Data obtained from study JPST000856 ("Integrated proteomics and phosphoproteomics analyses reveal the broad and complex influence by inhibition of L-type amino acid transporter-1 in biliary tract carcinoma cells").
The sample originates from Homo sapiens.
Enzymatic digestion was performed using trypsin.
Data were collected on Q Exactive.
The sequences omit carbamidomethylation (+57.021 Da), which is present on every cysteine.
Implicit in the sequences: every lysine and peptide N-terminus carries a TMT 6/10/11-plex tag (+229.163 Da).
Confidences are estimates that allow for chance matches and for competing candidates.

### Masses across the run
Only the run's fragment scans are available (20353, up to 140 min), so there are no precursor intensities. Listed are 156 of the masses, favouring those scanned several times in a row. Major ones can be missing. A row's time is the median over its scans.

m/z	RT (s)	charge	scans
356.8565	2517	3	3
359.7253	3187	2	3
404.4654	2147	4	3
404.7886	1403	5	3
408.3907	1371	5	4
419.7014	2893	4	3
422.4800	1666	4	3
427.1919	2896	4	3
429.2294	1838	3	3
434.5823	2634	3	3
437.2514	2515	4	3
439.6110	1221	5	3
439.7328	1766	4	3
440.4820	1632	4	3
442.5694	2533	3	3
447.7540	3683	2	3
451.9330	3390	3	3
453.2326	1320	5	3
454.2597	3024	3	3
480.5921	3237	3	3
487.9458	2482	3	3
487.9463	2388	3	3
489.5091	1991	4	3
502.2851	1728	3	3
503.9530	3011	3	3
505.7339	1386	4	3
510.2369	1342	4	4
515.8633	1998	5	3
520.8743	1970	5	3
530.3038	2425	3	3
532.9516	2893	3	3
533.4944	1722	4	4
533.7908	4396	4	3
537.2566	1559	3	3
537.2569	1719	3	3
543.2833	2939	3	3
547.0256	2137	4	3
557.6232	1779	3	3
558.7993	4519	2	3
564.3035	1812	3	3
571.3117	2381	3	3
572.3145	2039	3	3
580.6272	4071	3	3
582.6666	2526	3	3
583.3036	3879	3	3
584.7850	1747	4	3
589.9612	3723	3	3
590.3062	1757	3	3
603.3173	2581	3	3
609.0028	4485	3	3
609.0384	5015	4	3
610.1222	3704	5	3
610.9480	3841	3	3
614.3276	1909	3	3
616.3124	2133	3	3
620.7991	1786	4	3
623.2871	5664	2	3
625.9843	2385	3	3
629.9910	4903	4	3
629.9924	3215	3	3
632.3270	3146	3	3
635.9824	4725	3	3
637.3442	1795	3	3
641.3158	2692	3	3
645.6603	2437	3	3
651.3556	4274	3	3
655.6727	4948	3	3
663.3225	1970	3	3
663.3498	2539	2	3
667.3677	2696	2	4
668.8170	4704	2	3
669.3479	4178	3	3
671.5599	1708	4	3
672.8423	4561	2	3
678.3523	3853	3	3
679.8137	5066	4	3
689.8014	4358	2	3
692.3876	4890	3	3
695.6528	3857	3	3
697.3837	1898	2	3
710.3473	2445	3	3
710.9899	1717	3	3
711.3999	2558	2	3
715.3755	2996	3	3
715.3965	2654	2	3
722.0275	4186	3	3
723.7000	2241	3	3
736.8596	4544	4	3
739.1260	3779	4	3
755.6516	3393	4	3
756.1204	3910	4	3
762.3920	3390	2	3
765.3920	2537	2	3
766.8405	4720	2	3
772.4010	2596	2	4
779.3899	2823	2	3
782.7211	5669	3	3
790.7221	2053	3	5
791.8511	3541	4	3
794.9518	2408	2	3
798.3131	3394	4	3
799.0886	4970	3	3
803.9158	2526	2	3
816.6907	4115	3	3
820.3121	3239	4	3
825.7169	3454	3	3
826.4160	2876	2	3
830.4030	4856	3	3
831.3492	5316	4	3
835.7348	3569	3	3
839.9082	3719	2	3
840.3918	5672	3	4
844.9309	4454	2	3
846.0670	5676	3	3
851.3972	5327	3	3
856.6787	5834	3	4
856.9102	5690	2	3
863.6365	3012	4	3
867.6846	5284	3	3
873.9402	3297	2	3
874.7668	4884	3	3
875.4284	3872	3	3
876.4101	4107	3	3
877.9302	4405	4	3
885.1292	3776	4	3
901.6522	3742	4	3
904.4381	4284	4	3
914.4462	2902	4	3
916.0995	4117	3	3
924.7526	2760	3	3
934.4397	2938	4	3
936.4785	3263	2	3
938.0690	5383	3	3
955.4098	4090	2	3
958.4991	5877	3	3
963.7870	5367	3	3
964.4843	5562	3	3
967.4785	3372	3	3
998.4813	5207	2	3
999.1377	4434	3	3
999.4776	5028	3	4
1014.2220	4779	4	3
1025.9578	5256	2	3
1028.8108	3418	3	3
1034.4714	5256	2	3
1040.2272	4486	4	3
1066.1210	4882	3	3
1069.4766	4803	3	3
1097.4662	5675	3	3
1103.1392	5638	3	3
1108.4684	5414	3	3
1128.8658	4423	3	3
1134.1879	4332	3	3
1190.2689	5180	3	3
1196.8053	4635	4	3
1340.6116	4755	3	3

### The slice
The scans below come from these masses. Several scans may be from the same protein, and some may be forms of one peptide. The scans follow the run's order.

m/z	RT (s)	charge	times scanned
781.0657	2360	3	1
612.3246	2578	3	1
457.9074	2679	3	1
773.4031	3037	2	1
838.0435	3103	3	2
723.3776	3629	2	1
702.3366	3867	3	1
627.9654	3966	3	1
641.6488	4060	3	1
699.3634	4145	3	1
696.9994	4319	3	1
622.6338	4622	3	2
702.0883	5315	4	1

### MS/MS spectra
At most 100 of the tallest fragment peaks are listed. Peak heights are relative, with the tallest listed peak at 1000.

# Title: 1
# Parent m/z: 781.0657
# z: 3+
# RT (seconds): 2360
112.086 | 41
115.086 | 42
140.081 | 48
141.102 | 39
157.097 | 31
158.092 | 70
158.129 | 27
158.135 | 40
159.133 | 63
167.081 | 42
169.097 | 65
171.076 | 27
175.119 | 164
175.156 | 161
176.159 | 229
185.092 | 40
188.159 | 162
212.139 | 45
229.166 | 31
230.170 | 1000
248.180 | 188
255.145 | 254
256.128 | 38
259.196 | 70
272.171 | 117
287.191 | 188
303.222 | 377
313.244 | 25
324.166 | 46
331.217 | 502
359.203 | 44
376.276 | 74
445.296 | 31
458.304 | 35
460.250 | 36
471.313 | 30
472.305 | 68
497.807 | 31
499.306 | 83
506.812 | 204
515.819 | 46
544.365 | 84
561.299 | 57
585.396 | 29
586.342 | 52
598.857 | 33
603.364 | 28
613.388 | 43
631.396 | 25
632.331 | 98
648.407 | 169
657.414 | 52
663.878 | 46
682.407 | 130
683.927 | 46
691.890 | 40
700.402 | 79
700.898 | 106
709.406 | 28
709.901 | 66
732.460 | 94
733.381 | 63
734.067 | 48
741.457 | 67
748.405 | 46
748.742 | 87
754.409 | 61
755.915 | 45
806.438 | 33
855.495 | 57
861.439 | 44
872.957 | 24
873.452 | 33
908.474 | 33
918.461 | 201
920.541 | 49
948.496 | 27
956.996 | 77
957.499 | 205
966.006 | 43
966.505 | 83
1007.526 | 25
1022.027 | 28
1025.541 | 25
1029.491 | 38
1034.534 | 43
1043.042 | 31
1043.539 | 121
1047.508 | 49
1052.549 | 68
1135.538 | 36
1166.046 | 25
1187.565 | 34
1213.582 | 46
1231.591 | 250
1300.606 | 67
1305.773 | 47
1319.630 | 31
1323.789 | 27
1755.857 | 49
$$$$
Interpreted peaks: 112.086 immonium R-17, 158.092 y1-17, 175.119 y1, 230.170 whole tag, 255.145 y2-17, 256.128 int PAS, 272.171 y2, 303.222 a1, 331.217 b1, 359.203 y3, 460.250 y4, 471.313 a3, 472.305 b5^2, 499.306 b3, 506.812 b6-98^2, 561.299 y5, 586.342 b4, 598.857 b8-98^2, 613.388 int PASK, 632.331 y6, 691.890 b10-98^2, 733.381 y7, 748.405 parent-98^3, 748.742 parent-98^3 iso1, 755.915 b11-98^2, 806.438 b12-98^2, 861.439 y8, 872.957 y15-98^2, 873.452 y15-98^2 iso1, 908.474 y16-98^2, 918.461 y9, 956.996 y17-98^2, 1029.491 y10-18, 1047.508 y10, 1213.582 y12-18, 1231.591 y12, 1300.606 y13-98, 1755.857 y14
Top hit: TPASKS[Phospho]PSEGQTATTSPR 0.98

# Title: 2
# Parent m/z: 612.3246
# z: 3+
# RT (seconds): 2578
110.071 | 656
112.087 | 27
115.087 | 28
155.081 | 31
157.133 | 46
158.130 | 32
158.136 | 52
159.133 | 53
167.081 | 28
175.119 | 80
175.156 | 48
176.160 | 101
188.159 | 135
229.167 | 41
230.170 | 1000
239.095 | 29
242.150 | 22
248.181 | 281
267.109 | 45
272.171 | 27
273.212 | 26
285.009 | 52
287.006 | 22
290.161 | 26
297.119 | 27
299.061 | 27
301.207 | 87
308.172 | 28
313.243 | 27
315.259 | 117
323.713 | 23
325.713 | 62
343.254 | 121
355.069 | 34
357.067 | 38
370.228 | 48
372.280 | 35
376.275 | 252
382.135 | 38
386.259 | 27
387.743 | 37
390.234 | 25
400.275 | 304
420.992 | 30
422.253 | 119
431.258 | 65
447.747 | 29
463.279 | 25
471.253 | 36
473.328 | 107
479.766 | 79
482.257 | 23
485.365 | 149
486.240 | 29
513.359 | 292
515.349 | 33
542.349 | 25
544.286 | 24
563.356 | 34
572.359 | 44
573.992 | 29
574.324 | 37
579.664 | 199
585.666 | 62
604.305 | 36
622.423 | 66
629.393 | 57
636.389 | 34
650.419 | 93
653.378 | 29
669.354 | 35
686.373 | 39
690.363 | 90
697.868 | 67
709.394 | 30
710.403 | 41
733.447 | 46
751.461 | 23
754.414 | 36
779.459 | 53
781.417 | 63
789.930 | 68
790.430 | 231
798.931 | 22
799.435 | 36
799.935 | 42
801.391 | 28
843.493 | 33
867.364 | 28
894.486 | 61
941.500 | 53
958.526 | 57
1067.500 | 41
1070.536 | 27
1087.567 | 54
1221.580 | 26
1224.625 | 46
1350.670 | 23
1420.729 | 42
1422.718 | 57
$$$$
Interpreted peaks: 110.071 immonium H, 112.087 immonium R-17, 230.170 whole tag, 267.109 int HE, 308.172 int GIH, 315.259 a1, 323.713 y3^2, 325.713 b4^2, 343.254 b1, 372.280 a2, 376.275 y1, 382.135 int HED, 387.743 y4^2, 390.234 b5^2, 400.275 b2, 422.253 y5-98^2, 447.747 b6^2, 479.766 y6-98^2, 482.257 b7-98^2, 485.365 a3, 513.359 b3, 515.349 y2-17, 544.286 y7-98^2, 579.664 parent-98^3, 622.423 a4, 629.393 y3-17, 650.419 b4, 669.354 y9-98^2, 697.868 y10-98^2, 751.461 a5, 779.459 b5, 843.493 y5-98, 894.486 b6, 958.526 y6-98, 1087.567 y7-98, 1224.625 y8-98
Top hit: LGIHEDS[Phospho]QNRK 0.99

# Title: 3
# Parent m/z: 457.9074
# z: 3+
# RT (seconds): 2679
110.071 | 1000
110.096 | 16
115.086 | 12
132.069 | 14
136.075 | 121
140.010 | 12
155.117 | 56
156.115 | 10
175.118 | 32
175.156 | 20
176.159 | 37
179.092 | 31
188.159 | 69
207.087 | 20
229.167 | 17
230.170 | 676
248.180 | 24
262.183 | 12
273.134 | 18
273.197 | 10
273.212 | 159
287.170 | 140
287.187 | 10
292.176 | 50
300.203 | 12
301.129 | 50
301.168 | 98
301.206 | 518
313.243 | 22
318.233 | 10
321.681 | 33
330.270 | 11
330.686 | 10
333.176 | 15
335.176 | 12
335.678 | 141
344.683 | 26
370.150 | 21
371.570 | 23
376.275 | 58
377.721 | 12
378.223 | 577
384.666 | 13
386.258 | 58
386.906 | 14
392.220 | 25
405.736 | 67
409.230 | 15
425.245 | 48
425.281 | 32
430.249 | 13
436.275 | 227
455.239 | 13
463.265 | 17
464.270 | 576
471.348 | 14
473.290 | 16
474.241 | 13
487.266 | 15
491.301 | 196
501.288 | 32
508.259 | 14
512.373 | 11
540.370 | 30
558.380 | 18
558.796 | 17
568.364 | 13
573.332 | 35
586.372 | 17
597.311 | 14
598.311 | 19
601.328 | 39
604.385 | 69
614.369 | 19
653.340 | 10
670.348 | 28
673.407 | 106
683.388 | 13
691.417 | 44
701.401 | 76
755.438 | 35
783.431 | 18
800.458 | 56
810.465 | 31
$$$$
Interpreted peaks: 110.071 immonium H, 136.075 immonium Y, 230.170 whole tag, 273.134 int YH-28, 273.212 a1, 301.129 int YH, 301.168 b3^2, 301.206 b1, 335.678 b4-98^2, 384.666 b4^2, 392.220 b5-98^2, 405.736 y5-98^2, 425.245 parent-98^3, 436.275 a2, 464.270 b2, 471.348 int LK, 473.290 y2-18, 487.266 y6-98^2, 491.301 y2, 573.332 a3, 586.372 y3-18, 601.328 b3, 604.385 y3, 670.348 b4-98, 673.407 y4-98, 783.431 b5-98, 810.465 y5-98
Top hit: AYHS[Phospho]LKD 0.99

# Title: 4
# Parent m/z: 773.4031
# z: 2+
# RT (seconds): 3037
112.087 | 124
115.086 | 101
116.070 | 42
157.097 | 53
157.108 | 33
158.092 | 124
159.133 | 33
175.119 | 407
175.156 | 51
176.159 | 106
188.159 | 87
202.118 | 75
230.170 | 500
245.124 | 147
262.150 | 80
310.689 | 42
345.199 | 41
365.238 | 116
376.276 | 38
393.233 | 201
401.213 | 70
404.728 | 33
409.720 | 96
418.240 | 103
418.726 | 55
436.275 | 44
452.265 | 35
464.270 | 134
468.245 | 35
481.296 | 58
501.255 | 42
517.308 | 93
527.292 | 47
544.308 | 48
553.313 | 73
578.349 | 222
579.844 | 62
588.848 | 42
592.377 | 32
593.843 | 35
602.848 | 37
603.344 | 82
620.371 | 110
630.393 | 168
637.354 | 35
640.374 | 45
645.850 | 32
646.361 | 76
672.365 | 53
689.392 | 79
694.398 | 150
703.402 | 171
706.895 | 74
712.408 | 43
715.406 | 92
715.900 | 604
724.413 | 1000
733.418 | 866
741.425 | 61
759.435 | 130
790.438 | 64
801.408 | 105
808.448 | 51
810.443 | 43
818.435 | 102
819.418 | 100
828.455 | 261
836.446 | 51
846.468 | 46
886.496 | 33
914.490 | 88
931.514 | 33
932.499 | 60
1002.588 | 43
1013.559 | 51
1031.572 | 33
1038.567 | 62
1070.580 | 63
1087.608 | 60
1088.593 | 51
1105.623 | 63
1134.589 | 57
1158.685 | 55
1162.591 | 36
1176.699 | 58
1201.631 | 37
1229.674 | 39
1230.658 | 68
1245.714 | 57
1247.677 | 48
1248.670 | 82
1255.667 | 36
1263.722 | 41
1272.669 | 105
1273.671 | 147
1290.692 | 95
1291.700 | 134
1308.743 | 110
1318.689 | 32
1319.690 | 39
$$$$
Interpreted peaks: 112.087 immonium R-17, 157.108 y1-18, 158.092 y1-17, 175.119 y1, 230.170 whole tag, 245.124 y2-17, 262.150 y2, 365.238 a1, 393.233 b1, 401.213 y4-17, 409.720 b5-98^2, 418.240 y4, 436.275 a2, 464.270 b2, 517.308 y5, 544.308 b8-98^2, 592.377 a3, 593.843 b9-98^2, 603.344 b3-17, 620.371 b3, 630.393 y6, 637.354 b10-98^2, 689.392 b4-98, 724.413 parent-98^2, 741.425 y7-18, 759.435 y7, 818.435 b5-98, 828.455 y8-98, 931.514 b6-98, 1087.608 b8-98
Top hit: YARS[Phospho]EIVGVSR 0.99

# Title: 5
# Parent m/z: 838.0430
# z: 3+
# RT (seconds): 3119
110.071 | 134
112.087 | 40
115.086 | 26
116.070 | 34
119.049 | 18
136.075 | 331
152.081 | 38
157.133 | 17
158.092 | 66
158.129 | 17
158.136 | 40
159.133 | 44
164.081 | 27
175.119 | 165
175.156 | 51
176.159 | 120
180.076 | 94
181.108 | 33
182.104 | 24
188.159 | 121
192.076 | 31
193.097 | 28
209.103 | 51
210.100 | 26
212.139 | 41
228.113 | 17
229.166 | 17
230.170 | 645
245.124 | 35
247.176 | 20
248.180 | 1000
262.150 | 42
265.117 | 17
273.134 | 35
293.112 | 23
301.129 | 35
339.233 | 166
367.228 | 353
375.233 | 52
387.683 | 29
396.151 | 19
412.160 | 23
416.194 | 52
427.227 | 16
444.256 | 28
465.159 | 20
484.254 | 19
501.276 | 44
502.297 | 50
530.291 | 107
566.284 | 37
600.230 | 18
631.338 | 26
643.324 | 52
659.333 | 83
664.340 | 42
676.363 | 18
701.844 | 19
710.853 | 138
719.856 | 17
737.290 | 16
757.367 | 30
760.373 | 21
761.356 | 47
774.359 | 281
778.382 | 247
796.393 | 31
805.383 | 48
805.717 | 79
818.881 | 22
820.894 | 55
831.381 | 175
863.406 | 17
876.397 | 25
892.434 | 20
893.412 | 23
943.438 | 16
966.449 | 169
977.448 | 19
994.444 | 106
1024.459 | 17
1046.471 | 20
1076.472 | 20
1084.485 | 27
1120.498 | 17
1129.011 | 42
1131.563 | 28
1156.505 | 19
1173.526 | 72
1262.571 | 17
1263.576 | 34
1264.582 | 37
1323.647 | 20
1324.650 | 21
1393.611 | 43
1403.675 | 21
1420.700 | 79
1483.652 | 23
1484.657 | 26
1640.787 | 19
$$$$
Interpreted peaks: no ion series assigned
Top hit: unassigned

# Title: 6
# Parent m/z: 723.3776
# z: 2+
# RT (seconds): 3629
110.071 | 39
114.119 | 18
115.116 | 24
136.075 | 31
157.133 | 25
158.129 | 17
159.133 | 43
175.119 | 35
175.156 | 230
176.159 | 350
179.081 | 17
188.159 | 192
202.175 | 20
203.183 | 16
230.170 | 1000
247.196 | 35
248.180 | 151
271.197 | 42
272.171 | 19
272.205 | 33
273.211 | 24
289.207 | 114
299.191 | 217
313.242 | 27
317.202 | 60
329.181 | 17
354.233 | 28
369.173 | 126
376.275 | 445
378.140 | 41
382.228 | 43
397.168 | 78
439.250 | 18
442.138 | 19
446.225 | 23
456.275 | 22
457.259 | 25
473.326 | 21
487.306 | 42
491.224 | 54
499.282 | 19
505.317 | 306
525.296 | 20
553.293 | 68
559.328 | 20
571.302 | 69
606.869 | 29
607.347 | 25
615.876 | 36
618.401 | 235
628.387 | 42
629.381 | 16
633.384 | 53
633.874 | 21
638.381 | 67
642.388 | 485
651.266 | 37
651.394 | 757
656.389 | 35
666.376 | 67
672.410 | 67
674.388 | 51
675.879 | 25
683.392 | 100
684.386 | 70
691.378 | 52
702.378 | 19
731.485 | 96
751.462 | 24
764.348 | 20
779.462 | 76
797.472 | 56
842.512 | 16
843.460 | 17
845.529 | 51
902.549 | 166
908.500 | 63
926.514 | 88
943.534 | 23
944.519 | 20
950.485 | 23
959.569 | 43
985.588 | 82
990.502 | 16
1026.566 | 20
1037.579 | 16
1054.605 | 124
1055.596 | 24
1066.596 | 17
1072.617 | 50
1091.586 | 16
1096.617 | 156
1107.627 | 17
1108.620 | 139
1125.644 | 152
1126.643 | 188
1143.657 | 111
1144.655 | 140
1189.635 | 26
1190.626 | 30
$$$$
Interpreted peaks: 230.170 whole tag, 369.173 a1, 376.275 y1, 397.168 b1, 446.225 b2-98, 487.306 y2-18, 505.317 y2, 525.296 y7^2, 618.401 y3, 651.266 b4-64, 674.388 parent-98^2, 691.378 parent-64^2, 731.485 y4, 764.348 b5-64, 843.460 b6-98, 845.529 y5, 902.549 y6, 985.588 y7-64
Top hit: S[Phospho]M[Oxidation]GNLLEK 0.99

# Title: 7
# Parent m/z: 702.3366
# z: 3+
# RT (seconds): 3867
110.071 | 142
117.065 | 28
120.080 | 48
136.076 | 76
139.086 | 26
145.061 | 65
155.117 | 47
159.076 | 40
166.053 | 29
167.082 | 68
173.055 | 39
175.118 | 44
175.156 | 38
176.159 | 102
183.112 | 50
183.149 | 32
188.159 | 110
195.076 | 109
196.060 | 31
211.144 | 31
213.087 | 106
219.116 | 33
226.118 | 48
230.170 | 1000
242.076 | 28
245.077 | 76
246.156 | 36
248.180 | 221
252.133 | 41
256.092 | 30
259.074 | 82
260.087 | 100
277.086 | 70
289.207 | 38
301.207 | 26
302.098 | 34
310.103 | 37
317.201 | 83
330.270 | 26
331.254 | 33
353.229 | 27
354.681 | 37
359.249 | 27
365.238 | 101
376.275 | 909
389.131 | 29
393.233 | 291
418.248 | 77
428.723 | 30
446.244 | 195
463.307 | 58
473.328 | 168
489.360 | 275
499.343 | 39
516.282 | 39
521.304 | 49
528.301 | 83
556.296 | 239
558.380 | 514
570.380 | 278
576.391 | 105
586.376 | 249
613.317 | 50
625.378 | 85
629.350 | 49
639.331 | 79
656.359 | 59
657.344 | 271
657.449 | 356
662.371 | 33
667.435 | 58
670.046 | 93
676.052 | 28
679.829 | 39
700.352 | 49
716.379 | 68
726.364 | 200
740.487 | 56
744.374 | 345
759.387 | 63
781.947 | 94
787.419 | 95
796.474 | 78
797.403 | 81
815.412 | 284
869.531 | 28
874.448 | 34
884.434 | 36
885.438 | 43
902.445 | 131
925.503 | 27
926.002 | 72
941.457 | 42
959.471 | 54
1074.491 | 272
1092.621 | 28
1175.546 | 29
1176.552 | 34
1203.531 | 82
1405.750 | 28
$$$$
Interpreted peaks: 117.065 int SG-28, 136.076 immonium Y, 145.061 int SG, 159.076 int SA, 173.055 int GD, 230.170 whole tag, 242.076 int SGD-18, 245.077 int DE, 259.074 int EM[Oxidation]-18, 260.087 int SGD, 277.086 int EM[Oxidation], 302.098 int GDE, 359.249 y1-17, 365.238 a1, 376.275 y1, 389.131 int SGDE, 393.233 b1, 489.360 y2, 528.301 a2, 556.296 b2, 558.380 y3-98, 629.350 a3, 639.331 b3-18, 656.359 y3, 657.344 b3, 657.449 y4-98, 716.379 a4, 726.364 b4-18, 744.374 b4, 787.419 a5, 797.403 b5-18, 815.412 b5, 874.448 a6, 884.434 b6-18, 885.438 y5-17, 902.445 b6, 941.457 b7-18, 959.471 b7, 1074.491 b8, 1175.546 a9, 1176.552 a9 iso1, 1203.531 b9
Top hit: YYTSASGDEM[Oxidation]VS[Phospho]LK 0.99

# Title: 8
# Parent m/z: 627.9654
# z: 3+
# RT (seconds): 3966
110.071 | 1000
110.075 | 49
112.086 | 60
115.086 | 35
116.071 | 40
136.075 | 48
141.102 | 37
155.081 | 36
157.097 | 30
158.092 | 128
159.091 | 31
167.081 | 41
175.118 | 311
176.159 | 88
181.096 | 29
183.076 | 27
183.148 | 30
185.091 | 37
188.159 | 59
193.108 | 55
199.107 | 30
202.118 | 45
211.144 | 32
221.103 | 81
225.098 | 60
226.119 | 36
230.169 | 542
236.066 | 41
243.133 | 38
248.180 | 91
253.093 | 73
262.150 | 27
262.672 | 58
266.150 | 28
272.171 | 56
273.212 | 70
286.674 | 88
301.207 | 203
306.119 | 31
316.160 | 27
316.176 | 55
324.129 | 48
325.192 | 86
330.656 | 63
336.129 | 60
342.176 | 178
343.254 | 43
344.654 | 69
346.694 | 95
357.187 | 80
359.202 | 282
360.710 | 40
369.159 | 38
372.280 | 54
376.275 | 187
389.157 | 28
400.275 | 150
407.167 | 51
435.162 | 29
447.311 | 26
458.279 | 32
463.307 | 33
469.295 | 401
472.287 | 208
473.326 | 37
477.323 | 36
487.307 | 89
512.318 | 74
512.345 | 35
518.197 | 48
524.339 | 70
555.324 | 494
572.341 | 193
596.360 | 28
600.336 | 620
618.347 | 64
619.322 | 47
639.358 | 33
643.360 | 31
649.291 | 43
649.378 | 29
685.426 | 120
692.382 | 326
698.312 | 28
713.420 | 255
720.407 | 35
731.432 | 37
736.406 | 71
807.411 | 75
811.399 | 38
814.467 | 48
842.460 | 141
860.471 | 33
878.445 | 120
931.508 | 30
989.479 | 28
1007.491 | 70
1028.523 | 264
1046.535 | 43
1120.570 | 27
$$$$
Interpreted peaks: 110.071 immonium H, 112.086 immonium R-17, 157.097 int PS-28, 158.092 y1-17, 167.081 int PS-18, 175.118 y1, 183.148 int LP-28, 185.091 int PS, 211.144 int LP, 225.098 int DH-28, 230.169 whole tag, 243.133 int LE, 253.093 int DH, 262.150 y2, 273.212 a1, 301.207 b1, 324.129 int ADH, 342.176 y3-17, 359.202 y3, 372.280 a2, 400.275 b2, 469.295 b3-98, 472.287 y4, 555.324 y5-64, 600.336 b4-98, 619.322 y5, 692.382 y6-64, 698.312 b4, 713.420 b5-98, 807.411 y7-64, 811.399 b5, 842.460 b6-98, 878.445 y8-64, 1007.491 y9-64, 1028.523 b8-98, 1120.570 y10-64
Top hit: AVS[Phospho]MLEADHM[Oxidation]LPSR 0.99

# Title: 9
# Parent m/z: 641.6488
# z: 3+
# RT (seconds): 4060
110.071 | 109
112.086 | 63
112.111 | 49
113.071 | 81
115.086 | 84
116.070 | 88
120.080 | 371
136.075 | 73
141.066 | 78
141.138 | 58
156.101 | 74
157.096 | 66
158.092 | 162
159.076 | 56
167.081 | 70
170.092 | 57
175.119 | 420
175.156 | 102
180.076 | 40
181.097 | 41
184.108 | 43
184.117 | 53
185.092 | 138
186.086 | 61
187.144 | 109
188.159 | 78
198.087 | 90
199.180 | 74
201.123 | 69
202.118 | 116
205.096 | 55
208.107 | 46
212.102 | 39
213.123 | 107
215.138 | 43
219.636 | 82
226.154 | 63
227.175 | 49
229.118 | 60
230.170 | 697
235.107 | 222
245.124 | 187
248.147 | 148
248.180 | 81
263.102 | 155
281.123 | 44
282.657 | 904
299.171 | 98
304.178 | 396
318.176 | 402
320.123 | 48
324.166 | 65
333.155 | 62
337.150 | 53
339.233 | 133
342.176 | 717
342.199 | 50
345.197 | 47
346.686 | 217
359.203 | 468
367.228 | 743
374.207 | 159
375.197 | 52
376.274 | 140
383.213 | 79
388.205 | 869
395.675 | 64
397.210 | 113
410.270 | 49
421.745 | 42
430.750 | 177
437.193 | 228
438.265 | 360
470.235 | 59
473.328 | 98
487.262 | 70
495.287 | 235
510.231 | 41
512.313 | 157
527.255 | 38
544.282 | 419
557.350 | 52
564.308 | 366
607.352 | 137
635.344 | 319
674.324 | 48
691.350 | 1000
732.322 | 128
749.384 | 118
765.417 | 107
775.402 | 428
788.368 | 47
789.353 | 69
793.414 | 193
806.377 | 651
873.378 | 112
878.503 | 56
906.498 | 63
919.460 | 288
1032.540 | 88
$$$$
Interpreted peaks: no ion series assigned
Top hit: no reliable match

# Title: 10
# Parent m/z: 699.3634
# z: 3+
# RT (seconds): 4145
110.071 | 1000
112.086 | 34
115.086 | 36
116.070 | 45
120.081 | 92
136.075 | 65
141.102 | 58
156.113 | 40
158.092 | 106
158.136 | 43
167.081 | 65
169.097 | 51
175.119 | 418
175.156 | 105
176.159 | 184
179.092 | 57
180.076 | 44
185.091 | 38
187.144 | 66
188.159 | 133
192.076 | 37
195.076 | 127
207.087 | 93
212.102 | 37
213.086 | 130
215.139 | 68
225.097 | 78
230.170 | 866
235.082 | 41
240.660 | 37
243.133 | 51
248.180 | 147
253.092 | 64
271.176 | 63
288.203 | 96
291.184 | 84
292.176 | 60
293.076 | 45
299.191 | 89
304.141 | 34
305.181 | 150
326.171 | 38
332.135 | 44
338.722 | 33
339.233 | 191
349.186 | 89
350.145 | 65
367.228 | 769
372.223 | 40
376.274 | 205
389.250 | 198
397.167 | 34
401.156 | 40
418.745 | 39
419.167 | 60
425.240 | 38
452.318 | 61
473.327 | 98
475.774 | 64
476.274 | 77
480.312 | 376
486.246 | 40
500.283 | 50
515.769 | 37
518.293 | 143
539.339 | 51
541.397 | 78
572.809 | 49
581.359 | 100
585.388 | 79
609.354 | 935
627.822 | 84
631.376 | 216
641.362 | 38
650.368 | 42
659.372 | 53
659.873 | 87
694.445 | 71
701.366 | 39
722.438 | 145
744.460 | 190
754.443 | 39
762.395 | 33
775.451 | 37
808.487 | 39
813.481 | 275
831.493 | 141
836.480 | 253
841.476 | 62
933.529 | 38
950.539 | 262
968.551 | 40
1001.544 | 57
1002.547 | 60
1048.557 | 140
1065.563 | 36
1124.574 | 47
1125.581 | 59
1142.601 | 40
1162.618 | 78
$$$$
Interpreted peaks: 110.071 immonium H, 112.086 immonium R-17, 158.092 y1-17, 175.119 y1, 185.091 int PD-28, 187.144 int TL-28, 212.102 int NP, 213.086 int PD, 215.139 int TL, 225.097 int DH-28, 230.170 whole tag, 240.660 b2^2, 243.133 int LE, 253.092 int DH, 271.176 y2-17, 288.203 y2, 305.181 b3^2, 339.233 a1, 350.145 int PDH, 367.228 b1, 372.223 y3-17, 389.250 y3, 418.745 b5^2, 452.318 a2, 475.774 y8-98^2, 476.274 y8-98^2 iso1, 480.312 b2, 500.283 y4-18, 518.293 y4, 581.359 a3, 609.354 b3, 627.822 b9-98^2, 631.376 y5, 694.445 a4, 722.438 b4, 744.460 y6, 808.487 a5, 813.481 y7-98, 836.480 b5, 933.529 b6, 950.539 y8-98, 1048.557 b7, 1065.563 y9-98, 1162.618 y10-98
Top hit: HLEINPDHS[Phospho]IIETLR 0.99

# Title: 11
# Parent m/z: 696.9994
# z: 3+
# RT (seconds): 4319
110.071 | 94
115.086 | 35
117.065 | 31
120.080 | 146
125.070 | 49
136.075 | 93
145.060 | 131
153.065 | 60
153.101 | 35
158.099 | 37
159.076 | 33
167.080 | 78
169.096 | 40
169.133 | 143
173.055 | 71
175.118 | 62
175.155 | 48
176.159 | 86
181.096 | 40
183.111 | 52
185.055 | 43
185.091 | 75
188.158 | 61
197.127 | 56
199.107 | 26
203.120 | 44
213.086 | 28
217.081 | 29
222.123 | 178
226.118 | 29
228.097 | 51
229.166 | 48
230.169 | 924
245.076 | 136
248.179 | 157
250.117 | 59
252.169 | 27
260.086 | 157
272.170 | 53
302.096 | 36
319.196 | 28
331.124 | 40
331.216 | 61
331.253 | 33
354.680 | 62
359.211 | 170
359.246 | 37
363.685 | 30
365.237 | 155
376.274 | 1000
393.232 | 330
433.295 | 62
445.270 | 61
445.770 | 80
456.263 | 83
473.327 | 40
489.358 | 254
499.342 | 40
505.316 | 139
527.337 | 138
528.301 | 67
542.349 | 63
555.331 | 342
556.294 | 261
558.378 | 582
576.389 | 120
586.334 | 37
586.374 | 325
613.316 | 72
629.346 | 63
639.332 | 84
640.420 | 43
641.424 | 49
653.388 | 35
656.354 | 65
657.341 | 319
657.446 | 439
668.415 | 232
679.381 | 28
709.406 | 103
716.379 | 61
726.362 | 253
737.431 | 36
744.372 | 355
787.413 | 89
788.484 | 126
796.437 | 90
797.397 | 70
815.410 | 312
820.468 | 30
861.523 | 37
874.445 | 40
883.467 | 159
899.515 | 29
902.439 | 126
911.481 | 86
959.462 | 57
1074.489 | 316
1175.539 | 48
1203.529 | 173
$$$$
Relative to scan 7, this peptide measures about 16.01 Da lighter. Recurring here: that scan's b5, b6, b7, b8, b9, y1, y2 and y3.
Interpreted peaks: 117.065 int SG-28, 136.075 immonium Y, 145.060 int SG, 159.076 int SA, 173.055 int GD, 217.081 int DE-28, 230.169 whole tag, 245.076 int DE, 260.086 int SGD, 302.096 int GDE, 331.124 int ASGD, 359.246 y1-17, 365.237 a1, 376.274 y1, 393.232 b1, 489.358 y2, 528.301 a2, 556.294 b2, 558.378 y3-98, 629.346 a3, 639.332 b3-18, 656.354 y3, 657.341 b3, 657.446 y4-98, 716.379 a4, 726.362 b4-18, 744.372 b4, 787.413 a5, 788.484 y5-98, 797.397 b5-18, 815.410 b5, 874.445 a6, 902.439 b6, 959.462 b7, 1074.489 b8, 1175.539 a9, 1203.529 b9
Top hit: YYTSASGDEMVS[Phospho]LK 0.90

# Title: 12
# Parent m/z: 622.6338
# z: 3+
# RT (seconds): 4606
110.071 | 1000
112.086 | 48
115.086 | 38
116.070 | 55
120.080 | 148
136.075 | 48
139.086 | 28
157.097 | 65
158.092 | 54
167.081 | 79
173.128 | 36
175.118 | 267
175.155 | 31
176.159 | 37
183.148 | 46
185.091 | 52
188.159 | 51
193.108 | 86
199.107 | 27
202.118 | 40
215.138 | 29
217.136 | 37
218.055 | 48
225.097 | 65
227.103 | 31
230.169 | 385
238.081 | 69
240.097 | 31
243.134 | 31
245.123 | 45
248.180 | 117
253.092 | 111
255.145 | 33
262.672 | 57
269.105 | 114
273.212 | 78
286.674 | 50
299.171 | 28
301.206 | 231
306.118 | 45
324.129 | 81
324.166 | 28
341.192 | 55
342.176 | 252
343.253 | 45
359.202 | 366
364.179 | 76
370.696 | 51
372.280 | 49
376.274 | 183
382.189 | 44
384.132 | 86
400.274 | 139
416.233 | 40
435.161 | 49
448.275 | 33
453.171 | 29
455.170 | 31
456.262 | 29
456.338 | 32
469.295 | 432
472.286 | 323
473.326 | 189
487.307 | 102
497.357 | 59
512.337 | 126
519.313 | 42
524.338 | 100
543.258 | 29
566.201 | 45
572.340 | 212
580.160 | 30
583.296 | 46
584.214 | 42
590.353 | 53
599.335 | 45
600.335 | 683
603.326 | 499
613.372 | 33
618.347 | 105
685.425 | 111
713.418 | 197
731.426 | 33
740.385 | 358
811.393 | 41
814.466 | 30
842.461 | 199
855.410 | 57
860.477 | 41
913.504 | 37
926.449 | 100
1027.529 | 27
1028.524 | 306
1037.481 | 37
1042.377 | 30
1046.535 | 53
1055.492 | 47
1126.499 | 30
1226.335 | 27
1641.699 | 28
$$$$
Against scan 8, the neutral mass is about 15.99 Da lighter. The peaks in common include scan 8's b1, b2, b5, y1, y3 and y4. Shifted by that mass: that scan's y5 to 603.326.
Interpreted peaks: 110.071 immonium H, 112.086 immonium R-17, 157.097 int PS-28, 158.092 y1-17, 167.081 int PS-18, 175.118 y1, 185.091 int PS, 215.138 int LE-28, 225.097 int DH-28, 230.169 whole tag, 243.134 int LE, 245.123 y2-17, 253.092 int DH, 269.105 int HM, 273.212 a1, 301.206 b1, 324.129 int ADH, 341.192 y3-18, 342.176 y3-17, 359.202 y3, 370.696 y6^2, 372.280 a2, 382.189 int HML, 384.132 int DHM, 400.274 b2, 453.171 int EADH, 455.170 int ADHM, 469.295 b3-98, 472.286 y4, 583.296 b9-98^2, 600.335 b4-98, 603.326 y5, 713.418 b5-98, 740.385 y6, 811.393 b5, 842.461 b6-98, 855.410 y7, 913.504 b7-98, 926.449 y8, 1028.524 b8-98, 1037.481 y9-18, 1055.492 y9, 1126.499 b8
Top hit: AVS[Phospho]MLEADHMLPSR 0.99

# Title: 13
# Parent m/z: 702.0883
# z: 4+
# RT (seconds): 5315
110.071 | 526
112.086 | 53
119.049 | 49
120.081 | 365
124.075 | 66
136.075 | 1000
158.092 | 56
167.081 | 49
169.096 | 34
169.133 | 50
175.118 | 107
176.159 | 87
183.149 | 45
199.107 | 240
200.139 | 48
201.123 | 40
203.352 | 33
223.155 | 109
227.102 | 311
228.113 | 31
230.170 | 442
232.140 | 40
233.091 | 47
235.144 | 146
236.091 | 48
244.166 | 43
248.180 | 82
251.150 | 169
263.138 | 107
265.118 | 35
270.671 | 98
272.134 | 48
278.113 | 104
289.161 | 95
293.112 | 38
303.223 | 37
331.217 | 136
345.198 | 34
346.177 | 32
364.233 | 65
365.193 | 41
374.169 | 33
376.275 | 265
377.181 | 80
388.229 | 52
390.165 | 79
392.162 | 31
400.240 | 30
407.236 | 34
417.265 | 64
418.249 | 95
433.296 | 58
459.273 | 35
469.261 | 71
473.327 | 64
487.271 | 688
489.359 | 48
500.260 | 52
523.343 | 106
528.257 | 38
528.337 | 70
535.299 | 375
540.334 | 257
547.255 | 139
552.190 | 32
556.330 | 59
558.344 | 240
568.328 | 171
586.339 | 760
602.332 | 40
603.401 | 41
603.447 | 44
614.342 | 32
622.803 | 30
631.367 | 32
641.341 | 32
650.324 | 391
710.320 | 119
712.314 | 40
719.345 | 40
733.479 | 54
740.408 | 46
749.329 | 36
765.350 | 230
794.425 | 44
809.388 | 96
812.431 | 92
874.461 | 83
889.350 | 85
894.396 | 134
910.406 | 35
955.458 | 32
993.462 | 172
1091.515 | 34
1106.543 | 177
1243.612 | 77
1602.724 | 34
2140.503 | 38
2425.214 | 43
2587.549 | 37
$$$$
Interpreted peaks: 110.071 immonium H, 112.086 immonium R-17, 120.081 immonium F, 136.075 immonium Y, 158.092 y1-17, 175.118 y1, 199.107 int PE-28, 223.155 int LH-28, 227.102 int PE, 230.170 whole tag, 232.140 y2, 235.144 int YV-28, 251.150 int LH, 263.138 int YV, 265.118 int EY-28, 272.134 y3-17, 278.113 int YN, 289.161 y3, 293.112 int EY, 303.223 a1, 331.217 b1, 364.233 int LHL, 365.193 int NLH, 377.181 int VYN, 388.229 y4, 390.165 int PEY, 400.240 b2-18, 418.249 b2, 487.271 b3-98, 528.257 int YNLH, 535.299 y5, 586.339 b4-98, 650.324 y6, 765.350 y7, 812.431 b6-98, 894.396 y8, 910.406 b6, 993.462 y9, 1106.543 y10, 1243.612 y11
Top hit: TSS[Phospho]VPEYVYNLHLVEN[Deamidated]DFVGGR 0.90

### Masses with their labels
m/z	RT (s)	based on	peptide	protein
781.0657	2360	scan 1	TPASKS[Phospho]PSEGQTATTSPR	APC
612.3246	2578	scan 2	LGIHEDS[Phospho]QNRK	HSP90AA1
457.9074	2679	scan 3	AYHS[Phospho]LKD	PKP2
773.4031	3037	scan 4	YARS[Phospho]EIVGVSR	PKP2
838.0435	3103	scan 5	not assigned	-
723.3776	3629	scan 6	S[Phospho]M[Oxidation]GNLLEK	PKP2
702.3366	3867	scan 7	YYTSASGDEM[Oxidation]VS[Phospho]LK	HSP90AA1
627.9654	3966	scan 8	AVS[Phospho]MLEADHM[Oxidation]LPSR	PKP2
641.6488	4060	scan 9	not assigned	-
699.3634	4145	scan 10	HLEINPDHS[Phospho]IIETLR	HSP90AA1
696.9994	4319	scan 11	YYTSASGDEMVS[Phospho]LK	HSP90AA1
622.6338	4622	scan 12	AVS[Phospho]MLEADHMLPSR	PKP2
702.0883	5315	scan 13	TSS[Phospho]VPEYVYNLHLVEN[Deamidated]DFVGGR	PKP2

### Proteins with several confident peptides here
- Scans 2, 7, 10 and 11: 3 peptides of Heat shock protein HSP 90-alpha (HSP90AA1, P07900). These scans cover residues 447-457, 465-478 and 633-647 of its 732 residues.
- Scans 3, 4, 6, 8, 12 and 13: 5 peptides of Plakophilin-2 (PKP2, Q99959). These scans cover residues 80-101, 194-204, 251-258, 356-369 and 875-881 of its 881 residues.